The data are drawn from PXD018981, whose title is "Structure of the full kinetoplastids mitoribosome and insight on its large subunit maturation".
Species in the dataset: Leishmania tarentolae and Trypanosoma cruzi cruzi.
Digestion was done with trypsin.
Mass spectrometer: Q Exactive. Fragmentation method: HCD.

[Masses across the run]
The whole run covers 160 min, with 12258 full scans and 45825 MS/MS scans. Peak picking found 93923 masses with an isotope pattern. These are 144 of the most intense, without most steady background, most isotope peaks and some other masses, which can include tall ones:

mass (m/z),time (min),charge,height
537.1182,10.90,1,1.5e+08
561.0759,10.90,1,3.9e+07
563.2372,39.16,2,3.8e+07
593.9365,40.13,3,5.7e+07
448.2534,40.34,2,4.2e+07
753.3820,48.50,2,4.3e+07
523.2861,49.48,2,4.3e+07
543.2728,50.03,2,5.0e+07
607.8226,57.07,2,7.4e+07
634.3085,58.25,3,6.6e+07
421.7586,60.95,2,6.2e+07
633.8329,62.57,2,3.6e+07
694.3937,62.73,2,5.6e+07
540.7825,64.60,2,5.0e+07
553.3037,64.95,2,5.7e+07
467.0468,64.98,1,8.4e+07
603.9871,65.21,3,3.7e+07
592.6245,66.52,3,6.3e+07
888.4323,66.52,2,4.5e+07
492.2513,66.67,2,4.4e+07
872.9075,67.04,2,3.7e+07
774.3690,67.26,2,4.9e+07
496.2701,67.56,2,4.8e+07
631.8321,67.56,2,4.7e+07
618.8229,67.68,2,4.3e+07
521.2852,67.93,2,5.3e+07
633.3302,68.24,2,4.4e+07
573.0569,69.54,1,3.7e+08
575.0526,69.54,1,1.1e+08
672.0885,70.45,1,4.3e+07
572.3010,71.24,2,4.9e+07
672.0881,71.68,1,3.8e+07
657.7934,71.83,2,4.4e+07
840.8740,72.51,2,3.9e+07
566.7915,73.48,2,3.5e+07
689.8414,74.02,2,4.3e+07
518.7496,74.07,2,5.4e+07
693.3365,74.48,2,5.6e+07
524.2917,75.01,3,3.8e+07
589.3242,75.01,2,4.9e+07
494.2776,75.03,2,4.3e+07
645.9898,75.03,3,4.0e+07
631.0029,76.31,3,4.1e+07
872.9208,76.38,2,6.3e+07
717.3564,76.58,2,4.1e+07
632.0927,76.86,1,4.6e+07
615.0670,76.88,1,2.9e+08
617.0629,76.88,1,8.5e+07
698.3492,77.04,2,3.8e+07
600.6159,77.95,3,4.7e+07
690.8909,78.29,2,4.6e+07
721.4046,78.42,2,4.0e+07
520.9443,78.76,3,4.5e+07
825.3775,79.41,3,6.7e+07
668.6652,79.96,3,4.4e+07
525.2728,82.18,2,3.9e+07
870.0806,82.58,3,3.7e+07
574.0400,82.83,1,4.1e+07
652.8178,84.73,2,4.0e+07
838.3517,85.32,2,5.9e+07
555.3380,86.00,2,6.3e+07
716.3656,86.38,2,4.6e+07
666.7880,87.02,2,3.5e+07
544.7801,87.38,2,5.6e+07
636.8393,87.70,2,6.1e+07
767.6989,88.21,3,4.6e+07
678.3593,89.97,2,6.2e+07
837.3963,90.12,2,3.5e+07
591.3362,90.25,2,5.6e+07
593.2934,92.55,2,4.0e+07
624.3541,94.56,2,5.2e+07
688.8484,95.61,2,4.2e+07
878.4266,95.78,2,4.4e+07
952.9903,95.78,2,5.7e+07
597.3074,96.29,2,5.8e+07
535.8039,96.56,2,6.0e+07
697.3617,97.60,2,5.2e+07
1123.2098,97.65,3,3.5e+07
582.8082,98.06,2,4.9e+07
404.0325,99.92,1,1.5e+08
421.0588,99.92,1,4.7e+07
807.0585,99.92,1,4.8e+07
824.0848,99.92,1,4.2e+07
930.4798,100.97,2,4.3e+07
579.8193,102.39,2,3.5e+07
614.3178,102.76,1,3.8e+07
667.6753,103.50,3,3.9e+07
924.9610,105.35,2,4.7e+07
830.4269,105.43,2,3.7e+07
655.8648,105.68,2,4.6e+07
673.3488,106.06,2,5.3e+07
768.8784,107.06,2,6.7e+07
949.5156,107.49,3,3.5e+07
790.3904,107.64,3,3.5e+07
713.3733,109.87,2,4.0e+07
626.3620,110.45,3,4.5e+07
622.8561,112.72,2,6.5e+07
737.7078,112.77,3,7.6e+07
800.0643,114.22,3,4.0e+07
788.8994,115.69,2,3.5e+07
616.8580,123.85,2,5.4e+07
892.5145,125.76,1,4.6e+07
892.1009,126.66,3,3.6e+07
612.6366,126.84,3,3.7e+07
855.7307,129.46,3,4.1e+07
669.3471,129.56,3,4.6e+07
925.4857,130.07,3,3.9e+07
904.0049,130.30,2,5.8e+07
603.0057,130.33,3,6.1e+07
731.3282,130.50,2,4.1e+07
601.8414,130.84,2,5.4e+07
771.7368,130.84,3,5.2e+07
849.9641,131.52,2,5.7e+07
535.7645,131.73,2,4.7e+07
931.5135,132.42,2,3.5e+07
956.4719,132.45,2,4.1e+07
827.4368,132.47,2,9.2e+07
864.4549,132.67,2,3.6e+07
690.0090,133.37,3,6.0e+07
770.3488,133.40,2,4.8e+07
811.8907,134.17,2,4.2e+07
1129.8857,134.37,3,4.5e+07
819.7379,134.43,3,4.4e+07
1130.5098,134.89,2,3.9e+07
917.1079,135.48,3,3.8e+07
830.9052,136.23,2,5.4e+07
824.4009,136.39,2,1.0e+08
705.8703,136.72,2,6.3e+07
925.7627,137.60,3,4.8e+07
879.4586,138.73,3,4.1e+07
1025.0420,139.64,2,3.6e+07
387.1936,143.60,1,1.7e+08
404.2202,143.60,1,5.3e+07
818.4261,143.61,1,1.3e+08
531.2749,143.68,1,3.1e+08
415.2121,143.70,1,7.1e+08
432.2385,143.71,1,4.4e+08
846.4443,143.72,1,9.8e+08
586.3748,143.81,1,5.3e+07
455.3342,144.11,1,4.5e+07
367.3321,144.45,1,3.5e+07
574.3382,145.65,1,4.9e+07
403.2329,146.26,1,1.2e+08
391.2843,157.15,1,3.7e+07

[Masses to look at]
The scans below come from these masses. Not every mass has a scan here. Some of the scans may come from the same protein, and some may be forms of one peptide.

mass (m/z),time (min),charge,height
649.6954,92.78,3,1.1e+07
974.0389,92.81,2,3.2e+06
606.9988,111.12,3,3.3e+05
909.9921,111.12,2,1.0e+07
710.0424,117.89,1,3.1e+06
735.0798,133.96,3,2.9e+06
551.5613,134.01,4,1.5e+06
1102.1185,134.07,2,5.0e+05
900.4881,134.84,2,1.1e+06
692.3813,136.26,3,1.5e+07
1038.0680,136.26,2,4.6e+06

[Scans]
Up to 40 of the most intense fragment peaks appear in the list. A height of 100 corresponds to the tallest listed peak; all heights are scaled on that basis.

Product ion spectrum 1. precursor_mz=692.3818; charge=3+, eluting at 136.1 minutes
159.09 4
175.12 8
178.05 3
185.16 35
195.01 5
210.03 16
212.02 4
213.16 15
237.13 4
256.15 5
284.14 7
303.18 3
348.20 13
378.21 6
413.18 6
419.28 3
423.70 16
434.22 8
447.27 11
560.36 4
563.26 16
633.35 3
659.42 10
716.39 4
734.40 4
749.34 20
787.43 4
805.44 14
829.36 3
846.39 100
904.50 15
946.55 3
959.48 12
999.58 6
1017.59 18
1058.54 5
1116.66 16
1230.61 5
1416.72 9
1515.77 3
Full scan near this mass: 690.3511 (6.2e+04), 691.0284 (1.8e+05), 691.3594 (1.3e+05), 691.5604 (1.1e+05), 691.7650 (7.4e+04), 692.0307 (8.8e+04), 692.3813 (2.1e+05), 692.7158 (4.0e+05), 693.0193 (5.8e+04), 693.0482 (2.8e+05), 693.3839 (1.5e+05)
Matches:
1) IVPLHVWTAVLPWEMQR (firm)
Protein: Uncharacterized protein (LtaPh_1708400, A0A640KF08)
Peaks accounted for: 159.09: immonium W, 175.12: y1, 185.16: a2, 213.16: b2, 237.13: internal HV, 256.15: internal PW-CO, 284.14: internal PW, 303.18: y2, 348.20: internal PLH, 413.18: internal PWE, 423.70: y6²⁺, 434.22: y3, 447.27: internal VPLH, 560.36: b5, 563.26: y4, 633.35: internal PLHVW, 659.42: b6, 734.40: internal PLHVWT, 749.34: y5, 829.36: y6-NH3, 846.39: y6, 946.55: b8, 959.48: y7, 999.58: b9-H2O, 1017.59: b9, 1058.54: y8, 1116.66: b10, 1515.77: y12

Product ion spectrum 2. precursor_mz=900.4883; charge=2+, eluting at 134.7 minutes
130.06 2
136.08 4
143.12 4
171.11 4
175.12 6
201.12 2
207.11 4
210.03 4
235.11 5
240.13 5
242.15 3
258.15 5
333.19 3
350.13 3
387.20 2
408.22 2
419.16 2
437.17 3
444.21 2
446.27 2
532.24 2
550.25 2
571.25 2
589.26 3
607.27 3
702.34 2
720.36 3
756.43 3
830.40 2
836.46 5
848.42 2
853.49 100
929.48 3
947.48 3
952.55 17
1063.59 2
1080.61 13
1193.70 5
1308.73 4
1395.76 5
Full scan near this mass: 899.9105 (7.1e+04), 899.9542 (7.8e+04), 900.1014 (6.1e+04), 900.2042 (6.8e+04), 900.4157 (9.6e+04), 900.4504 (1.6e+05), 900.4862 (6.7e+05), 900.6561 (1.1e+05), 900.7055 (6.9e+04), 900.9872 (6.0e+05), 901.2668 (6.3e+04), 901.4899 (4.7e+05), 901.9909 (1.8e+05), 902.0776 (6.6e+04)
Matches:
1) GLSFSDLQVPPNVLSAR (firm)
Protein: Uncharacterized protein (LtaPh_1708400, A0A640KF08)
Peaks accounted for: 143.12: a2, 171.11: b2, 175.12: y1, 201.12: internal LS, 207.11: internal SF-CO, 235.11: internal SF, 240.13: b3-H2O, 242.15: internal LQ, 258.15: b3, 333.19: y3, 350.13: internal FSD, 387.20: b4-H2O, 408.22: internal VPPN, 437.17: internal SFSD, 444.21: internal SDLQ, 446.27: y4, 589.26: b6-H2O, 607.27: b6, 702.34: b7-H2O, 720.36: b7, 756.43: y7, 830.40: b8-H2O, 836.46: y8-NH3, 848.42: b8, 853.49: y8, 929.48: b9-H2O, 947.48: b9, 952.55: y9, 1063.59: y10-NH3, 1080.61: y10, 1193.70: y11, 1308.73: y12, 1395.76: y13

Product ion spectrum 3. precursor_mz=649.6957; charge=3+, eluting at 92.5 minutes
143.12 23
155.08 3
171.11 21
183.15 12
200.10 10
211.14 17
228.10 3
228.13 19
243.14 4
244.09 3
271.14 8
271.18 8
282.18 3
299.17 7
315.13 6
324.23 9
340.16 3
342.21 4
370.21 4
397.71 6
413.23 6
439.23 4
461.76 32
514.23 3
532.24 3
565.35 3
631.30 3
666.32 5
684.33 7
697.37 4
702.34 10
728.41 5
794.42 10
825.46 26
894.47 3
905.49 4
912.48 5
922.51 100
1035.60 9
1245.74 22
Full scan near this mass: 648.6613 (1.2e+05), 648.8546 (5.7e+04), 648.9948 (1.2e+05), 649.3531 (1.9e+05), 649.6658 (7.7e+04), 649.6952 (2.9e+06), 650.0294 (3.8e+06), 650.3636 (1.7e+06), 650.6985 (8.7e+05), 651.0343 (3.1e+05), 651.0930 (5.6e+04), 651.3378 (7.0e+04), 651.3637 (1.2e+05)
Matches:
1) VAGAASSSAPIIPPYVYRK (firm)
Protein: Uncharacterized protein (LtaPh_1708400, A0A640KF08)
Peaks accounted for: 143.12: a2, 171.11: b2, 183.15: internal PI-CO, 200.10: internal AGA, 211.14: internal PI, 228.13: b3, 271.14: internal AGAA, 271.18: a4, 282.18: internal API, 299.17: b4, 324.23: internal PII, 342.21: a5, 370.21: b5, 413.23: y6²⁺, 439.23: b6-H2O, 461.76: y7²⁺, 565.35: y4, 631.30: b8, 684.33: b9-H2O, 702.34: b9, 728.41: y5, 825.46: y6, 894.47: b11-H2O, 905.49: y7-NH3, 912.48: b11, 922.51: y7, 1035.60: y8, 1245.74: y10

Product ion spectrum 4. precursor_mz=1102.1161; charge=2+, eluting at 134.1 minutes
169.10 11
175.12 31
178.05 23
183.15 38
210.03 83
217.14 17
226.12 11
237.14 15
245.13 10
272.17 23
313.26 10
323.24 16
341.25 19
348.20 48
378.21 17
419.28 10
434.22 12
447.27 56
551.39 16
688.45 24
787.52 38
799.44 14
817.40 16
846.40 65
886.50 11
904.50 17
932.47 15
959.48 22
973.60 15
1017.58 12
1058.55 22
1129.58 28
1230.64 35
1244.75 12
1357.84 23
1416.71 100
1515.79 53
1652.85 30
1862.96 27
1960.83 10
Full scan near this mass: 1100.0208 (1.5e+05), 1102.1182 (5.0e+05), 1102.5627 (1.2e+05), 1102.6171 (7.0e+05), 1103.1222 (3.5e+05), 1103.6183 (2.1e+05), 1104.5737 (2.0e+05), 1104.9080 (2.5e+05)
Relative to scan 1, the neutral mass is about 128.09 Da heavier. Recurring here: that scan's y1, y3, y6, y7, y8 and y12. Shifted by that mass: scan 1's b2 to 341.25 (b3 here), b5 to 688.45 (b6 here), b6 to 787.52 (b7 here), b10 to 1244.75 (b11 here).
Matches:
1) KIVPLHVWTAVLPWEMQR (firm)
Protein: Uncharacterized protein (LtaPh_1708400, A0A640KF08)
Peaks accounted for: 175.12: y1, 237.14: internal HV, 313.26: a3, 323.24: b3-H2O, 341.25: b3, 348.20: internal PLH, 434.22: y3, 447.27: internal VPLH, 551.39: b5, 688.45: b6, 787.52: b7, 846.40: y6, 959.48: y7, 973.60: b8, 1058.55: y8, 1129.58: y9, 1230.64: y10, 1244.75: b11, 1357.84: b12, 1416.71: y11, 1515.79: y12, 1652.85: y13, 1862.96: y15

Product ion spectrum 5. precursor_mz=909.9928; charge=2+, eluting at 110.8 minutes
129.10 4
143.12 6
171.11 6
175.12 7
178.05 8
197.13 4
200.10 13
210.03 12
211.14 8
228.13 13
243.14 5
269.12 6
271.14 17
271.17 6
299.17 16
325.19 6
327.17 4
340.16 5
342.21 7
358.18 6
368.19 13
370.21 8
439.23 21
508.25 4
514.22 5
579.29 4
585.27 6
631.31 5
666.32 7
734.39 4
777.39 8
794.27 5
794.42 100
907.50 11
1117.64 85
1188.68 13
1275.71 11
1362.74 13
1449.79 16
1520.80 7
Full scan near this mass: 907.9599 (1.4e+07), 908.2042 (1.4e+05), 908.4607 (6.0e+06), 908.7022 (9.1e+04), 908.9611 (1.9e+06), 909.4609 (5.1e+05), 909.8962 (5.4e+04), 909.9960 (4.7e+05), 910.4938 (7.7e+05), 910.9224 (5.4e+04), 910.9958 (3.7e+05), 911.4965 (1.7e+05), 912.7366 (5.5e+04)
Compared with scan 3, this peptide measures about 128.09 Da lighter. Recurring here: scan 3's b2, b3, b4, b5 and b8. Shifted by that mass: scan 3's y7 to 794.42 (y6 here), y8 to 907.50 (y7 here), y10 to 1117.64 (y9 here).
Matches:
1) VAGAASSSAPIIPPYVYR (firm)
Protein: Uncharacterized protein (LtaPh_1708400, A0A640KF08)
Peaks accounted for: 143.12: a2, 171.11: b2, 175.12: y1, 200.10: internal AGA, 211.14: internal PI, 228.13: b3, 271.14: internal AGAA, 271.17: a4, 299.17: b4, 342.21: a5, 358.18: internal PPY, 370.21: b5, 439.23: b6-H2O, 631.31: b8, 777.39: y6-NH3, 794.42: y6, 907.50: y7, 1117.64: y9, 1188.68: y10, 1275.71: y11, 1362.74: y12, 1520.80: y14

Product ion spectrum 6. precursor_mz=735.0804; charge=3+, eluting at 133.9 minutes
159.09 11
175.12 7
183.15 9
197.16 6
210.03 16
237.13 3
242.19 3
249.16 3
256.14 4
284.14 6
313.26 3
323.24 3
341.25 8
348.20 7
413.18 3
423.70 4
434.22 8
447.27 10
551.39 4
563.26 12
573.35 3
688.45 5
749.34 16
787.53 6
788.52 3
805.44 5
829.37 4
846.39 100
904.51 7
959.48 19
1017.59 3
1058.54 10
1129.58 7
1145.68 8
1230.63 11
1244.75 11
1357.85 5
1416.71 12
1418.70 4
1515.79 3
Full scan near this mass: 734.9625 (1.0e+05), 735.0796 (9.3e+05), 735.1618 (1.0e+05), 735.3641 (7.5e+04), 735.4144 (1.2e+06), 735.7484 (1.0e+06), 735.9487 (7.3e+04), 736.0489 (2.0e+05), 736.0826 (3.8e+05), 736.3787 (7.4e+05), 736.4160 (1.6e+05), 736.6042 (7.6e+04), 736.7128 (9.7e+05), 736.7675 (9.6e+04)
Same neutral mass as scan 4, at another charge and at about the same time. Shared peaks include that scan's y3, y6, y7, y8, y9, y10, y11 and y12.
Matches:
1) KIVPLHVWTAVLPWEMQR (firm)
Protein: Uncharacterized protein (LtaPh_1708400, A0A640KF08)
Peaks accounted for: 159.09: immonium W, 175.12: y1, 237.13: internal HV, 242.19: b2, 256.14: internal PW-CO, 284.14: internal PW, 313.26: a3, 323.24: b3-H2O, 341.25: b3, 348.20: internal PLH, 413.18: internal PWE, 423.70: y6²⁺, 434.22: y3, 447.27: internal VPLH, 551.39: b5, 563.26: y4, 573.35: b10²⁺, 688.45: b6, 749.34: y5, 829.37: y6-NH3, 846.39: y6, 959.48: y7, 1058.54: y8, 1129.58: y9, 1145.68: b10, 1230.63: y10, 1244.75: b11, 1357.85: b12, 1416.71: y11, 1515.79: y12

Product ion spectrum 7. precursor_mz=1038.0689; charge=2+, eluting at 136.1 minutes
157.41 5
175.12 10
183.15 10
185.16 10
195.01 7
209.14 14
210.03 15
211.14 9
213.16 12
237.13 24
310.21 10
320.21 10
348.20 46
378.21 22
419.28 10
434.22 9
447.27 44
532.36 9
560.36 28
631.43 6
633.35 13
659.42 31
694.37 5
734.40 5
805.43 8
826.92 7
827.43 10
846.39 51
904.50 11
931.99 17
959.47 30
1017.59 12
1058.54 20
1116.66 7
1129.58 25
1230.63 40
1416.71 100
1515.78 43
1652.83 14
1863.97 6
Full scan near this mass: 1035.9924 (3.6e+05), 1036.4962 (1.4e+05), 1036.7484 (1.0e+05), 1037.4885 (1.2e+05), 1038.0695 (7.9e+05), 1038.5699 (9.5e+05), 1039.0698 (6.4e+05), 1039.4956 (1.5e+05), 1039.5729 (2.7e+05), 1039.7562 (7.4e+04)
The same neutral mass as scan 1, at another charge and at about the same time. Recurring here: that scan's b9, b10, y1, y3, y6, y7, y8 and y12.
Matches:
1) IVPLHVWTAVLPWEMQR (firm)
Protein: Uncharacterized protein (LtaPh_1708400, A0A640KF08)
Peaks accounted for: 175.12: y1, 183.15: internal PL-CO, 185.16: a2, 209.14: internal HV-CO, 211.14: internal PL, 213.16: b2, 237.13: internal HV, 310.21: b3, 348.20: internal PLH, 434.22: y3, 447.27: internal VPLH, 532.36: a5, 560.36: b5, 631.43: a6, 633.35: internal PLHVW, 659.42: b6, 734.40: internal PLHVWT, 826.92: y13²⁺, 846.39: y6, 931.99: y15²⁺, 959.47: y7, 1017.59: b9, 1058.54: y8, 1116.66: b10, 1129.58: y9, 1230.63: y10, 1416.71: y11, 1515.78: y12, 1652.83: y13

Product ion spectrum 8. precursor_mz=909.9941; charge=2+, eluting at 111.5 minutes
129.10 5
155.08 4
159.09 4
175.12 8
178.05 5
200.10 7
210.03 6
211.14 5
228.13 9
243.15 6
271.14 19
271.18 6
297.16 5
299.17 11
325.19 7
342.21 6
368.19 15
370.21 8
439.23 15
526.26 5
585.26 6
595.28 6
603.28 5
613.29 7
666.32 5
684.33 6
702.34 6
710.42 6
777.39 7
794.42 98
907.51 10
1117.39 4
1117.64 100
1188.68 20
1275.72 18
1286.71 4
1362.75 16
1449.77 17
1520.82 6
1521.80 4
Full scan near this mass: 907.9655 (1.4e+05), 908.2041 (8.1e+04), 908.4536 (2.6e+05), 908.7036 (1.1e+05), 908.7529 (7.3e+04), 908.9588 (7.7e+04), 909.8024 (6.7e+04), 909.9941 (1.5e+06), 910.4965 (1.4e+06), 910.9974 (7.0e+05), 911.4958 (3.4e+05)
The same precursor as scan 5. The peaks in common include that scan's y1, y6, y7, y9, y10, y11, y12 and y14.
Matches:
1) VAGAASSSAPIIPPYVYR (firm)
Protein: Uncharacterized protein (LtaPh_1708400, A0A640KF08)
Peaks accounted for: 175.12: y1, 200.10: internal AGA, 211.14: internal PI, 228.13: b3, 271.14: internal AGAA, 271.18: a4, 299.17: b4, 342.21: a5, 370.21: b5, 439.23: b6-H2O, 526.26: b7-H2O, 613.29: b8-H2O, 684.33: b9-H2O, 702.34: b9, 777.39: y6-NH3, 794.42: y6, 907.51: y7, 1117.64: y9, 1188.68: y10, 1275.72: y11, 1362.75: y12, 1449.77: y13, 1520.82: y14

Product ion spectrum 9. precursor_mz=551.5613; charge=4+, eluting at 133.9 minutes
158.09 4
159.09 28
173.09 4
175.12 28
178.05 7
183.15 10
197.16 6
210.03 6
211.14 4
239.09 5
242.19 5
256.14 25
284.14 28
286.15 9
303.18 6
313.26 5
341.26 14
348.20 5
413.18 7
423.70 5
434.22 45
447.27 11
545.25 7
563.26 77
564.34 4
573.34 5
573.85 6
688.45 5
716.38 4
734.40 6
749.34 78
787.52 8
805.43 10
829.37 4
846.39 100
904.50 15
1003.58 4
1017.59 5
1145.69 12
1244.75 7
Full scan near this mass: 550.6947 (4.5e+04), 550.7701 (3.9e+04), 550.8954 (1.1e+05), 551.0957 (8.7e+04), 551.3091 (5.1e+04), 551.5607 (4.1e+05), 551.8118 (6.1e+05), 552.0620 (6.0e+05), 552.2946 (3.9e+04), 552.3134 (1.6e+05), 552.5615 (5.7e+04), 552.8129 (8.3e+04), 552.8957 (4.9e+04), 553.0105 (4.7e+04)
The same neutral mass as scan 4, at another charge and at about the same time. The peaks in common include scan 4's b3, b6, b7, b11, y1, y3 and y6.
Matches:
1) KIVPLHVWTAVLPWEMQR (firm)
Protein: Uncharacterized protein (LtaPh_1708400, A0A640KF08)
Peaks accounted for: 158.09: y1-NH3, 159.09: immonium W, 173.09: internal TA, 175.12: y1, 211.14: b4-NH3²⁺, 242.19: b2, 256.14: internal PW-CO, 284.14: internal PW, 286.15: y2-NH3, 303.18: y2, 313.26: a3, 341.26: b3, 348.20: internal PLH, 413.18: internal PWE, 423.70: y6²⁺, 434.22: y3, 447.27: internal VPLH, 545.25: y4-H2O, 563.26: y4, 564.34: b10-H2O²⁺, 573.34: b10²⁺, 573.85: b10²⁺ isotope, 688.45: b6, 734.40: internal PLHVWT, 749.34: y5, 787.52: b7, 829.37: y6-NH3, 846.39: y6, 1145.69: b10, 1244.75: b11

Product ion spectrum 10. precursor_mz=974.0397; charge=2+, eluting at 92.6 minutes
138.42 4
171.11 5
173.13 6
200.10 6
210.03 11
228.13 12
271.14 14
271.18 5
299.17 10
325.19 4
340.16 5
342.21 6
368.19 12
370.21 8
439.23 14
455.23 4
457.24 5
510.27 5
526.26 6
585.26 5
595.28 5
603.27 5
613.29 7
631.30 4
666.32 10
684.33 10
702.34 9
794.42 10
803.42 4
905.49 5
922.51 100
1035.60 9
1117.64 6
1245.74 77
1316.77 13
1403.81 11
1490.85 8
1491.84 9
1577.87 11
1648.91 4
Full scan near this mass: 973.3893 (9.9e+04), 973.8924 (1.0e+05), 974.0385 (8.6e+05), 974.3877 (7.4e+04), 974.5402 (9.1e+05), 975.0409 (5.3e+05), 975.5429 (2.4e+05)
Same neutral mass as scan 3, in a different charge state and at about the same time. The peaks in common include that scan's b3, b4, b5, b8, b9, y7, y8 and y10.
Matches:
1) VAGAASSSAPIIPPYVYRK (firm)
Protein: Uncharacterized protein (LtaPh_1708400, A0A640KF08)
Peaks accounted for: 171.11: b2, 200.10: internal AGA, 228.13: b3, 271.14: internal AGAA, 271.18: a4, 299.17: b4, 342.21: a5, 370.21: b5, 439.23: b6-H2O, 457.24: b6, 526.26: b7-H2O, 613.29: b8-H2O, 631.30: b8, 684.33: b9-H2O, 702.34: b9, 905.49: y7-NH3, 922.51: y7, 1035.60: y8, 1245.74: y10, 1316.77: y11, 1403.81: y12, 1577.87: y14, 1648.91: y15

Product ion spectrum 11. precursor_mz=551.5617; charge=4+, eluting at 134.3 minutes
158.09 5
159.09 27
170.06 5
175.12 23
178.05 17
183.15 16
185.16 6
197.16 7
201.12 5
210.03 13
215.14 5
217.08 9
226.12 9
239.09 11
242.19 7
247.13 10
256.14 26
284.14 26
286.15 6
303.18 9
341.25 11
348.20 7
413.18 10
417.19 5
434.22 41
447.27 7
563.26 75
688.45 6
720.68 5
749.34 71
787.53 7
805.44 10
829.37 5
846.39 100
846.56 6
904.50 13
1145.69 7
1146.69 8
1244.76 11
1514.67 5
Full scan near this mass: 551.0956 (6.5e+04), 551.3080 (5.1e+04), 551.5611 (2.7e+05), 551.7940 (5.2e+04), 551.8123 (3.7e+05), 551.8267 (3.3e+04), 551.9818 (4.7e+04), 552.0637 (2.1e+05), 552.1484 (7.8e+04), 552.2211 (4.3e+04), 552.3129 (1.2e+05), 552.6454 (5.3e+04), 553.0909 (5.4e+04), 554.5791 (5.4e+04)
The same neutral mass as scan 4, at another charge and at about the same time. Recurring here: that scan's b3, b6, b11, y1, y3 and y6.
Matches:
1) KIVPLHVWTAVLPWEMQR (firm)
Protein: Uncharacterized protein (LtaPh_1708400, A0A640KF08)
Peaks accounted for: 158.09: y1-NH3, 159.09: immonium W, 175.12: y1, 242.19: b2, 256.14: internal PW-CO, 284.14: internal PW, 286.15: y2-NH3, 303.18: y2, 341.25: b3, 348.20: internal PLH, 413.18: internal PWE, 417.19: y3-NH3, 434.22: y3, 447.27: internal VPLH, 563.26: y4, 688.45: b6, 749.34: y5, 829.37: y6-NH3, 846.39: y6, 1145.69: b10, 1146.69: b10 isotope, 1244.76: b11

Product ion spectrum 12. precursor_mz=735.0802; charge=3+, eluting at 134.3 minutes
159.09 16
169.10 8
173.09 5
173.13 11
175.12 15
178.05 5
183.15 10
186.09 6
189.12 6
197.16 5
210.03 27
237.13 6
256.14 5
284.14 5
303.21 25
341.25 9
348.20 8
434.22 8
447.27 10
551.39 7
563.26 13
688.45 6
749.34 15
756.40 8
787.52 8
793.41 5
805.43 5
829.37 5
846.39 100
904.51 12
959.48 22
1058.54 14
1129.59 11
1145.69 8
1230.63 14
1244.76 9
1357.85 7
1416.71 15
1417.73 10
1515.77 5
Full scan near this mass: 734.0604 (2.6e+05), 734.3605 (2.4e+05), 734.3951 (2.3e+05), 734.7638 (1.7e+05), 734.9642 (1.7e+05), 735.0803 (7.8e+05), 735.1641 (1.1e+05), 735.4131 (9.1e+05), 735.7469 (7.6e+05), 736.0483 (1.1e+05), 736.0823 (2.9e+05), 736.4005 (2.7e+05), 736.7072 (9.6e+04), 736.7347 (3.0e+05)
The same precursor as scan 6 and at about the same time. The peaks in common include that scan's y5, y6, y7, y8, y9, y10, y11 and y12.
Matches:
1) KIVPLHVWTAVLPWEMQR (firm)
Protein: Uncharacterized protein (LtaPh_1708400, A0A640KF08)
Peaks accounted for: 159.09: immonium W, 173.09: internal TA, 175.12: y1, 237.13: internal HV, 256.14: internal PW-CO, 284.14: internal PW, 341.25: b3, 348.20: internal PLH, 434.22: y3, 447.27: internal VPLH, 551.39: b5, 563.26: y4, 688.45: b6, 749.34: y5, 787.52: b7, 829.37: y6-NH3, 846.39: y6, 959.48: y7, 1058.54: y8, 1129.59: y9, 1145.69: b10, 1230.63: y10, 1244.76: b11, 1357.85: b12, 1416.71: y11, 1515.77: y12

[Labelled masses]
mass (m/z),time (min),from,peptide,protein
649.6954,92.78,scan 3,VAGAASSSAPIIPPYVYRK,Uncharacterized protein (A0A640KF08)
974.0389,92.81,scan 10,VAGAASSSAPIIPPYVYRK,Uncharacterized protein (A0A640KF08)
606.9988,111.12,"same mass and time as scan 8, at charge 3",VAGAASSSAPIIPPYVYR,Uncharacterized protein (A0A640KF08)
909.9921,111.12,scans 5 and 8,VAGAASSSAPIIPPYVYR,Uncharacterized protein (A0A640KF08)
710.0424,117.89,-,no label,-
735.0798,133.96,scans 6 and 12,KIVPLHVWTAVLPWEMQR,Uncharacterized protein (A0A640KF08)
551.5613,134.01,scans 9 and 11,KIVPLHVWTAVLPWEMQR,Uncharacterized protein (A0A640KF08)
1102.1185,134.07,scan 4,KIVPLHVWTAVLPWEMQR,Uncharacterized protein (A0A640KF08)
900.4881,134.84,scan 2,GLSFSDLQVPPNVLSAR,Uncharacterized protein (A0A640KF08)
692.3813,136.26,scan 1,IVPLHVWTAVLPWEMQR,Uncharacterized protein (A0A640KF08)
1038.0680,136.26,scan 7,IVPLHVWTAVLPWEMQR,Uncharacterized protein (A0A640KF08)

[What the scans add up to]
- Scans 1, 2, 3, 4, 5, 6, 7, 8, 9, 10, 11 and 12: 5 peptides of Uncharacterized protein (LtaPh_1708400, A0A640KF08). These scans cover residues 120-172 of its 807 residues.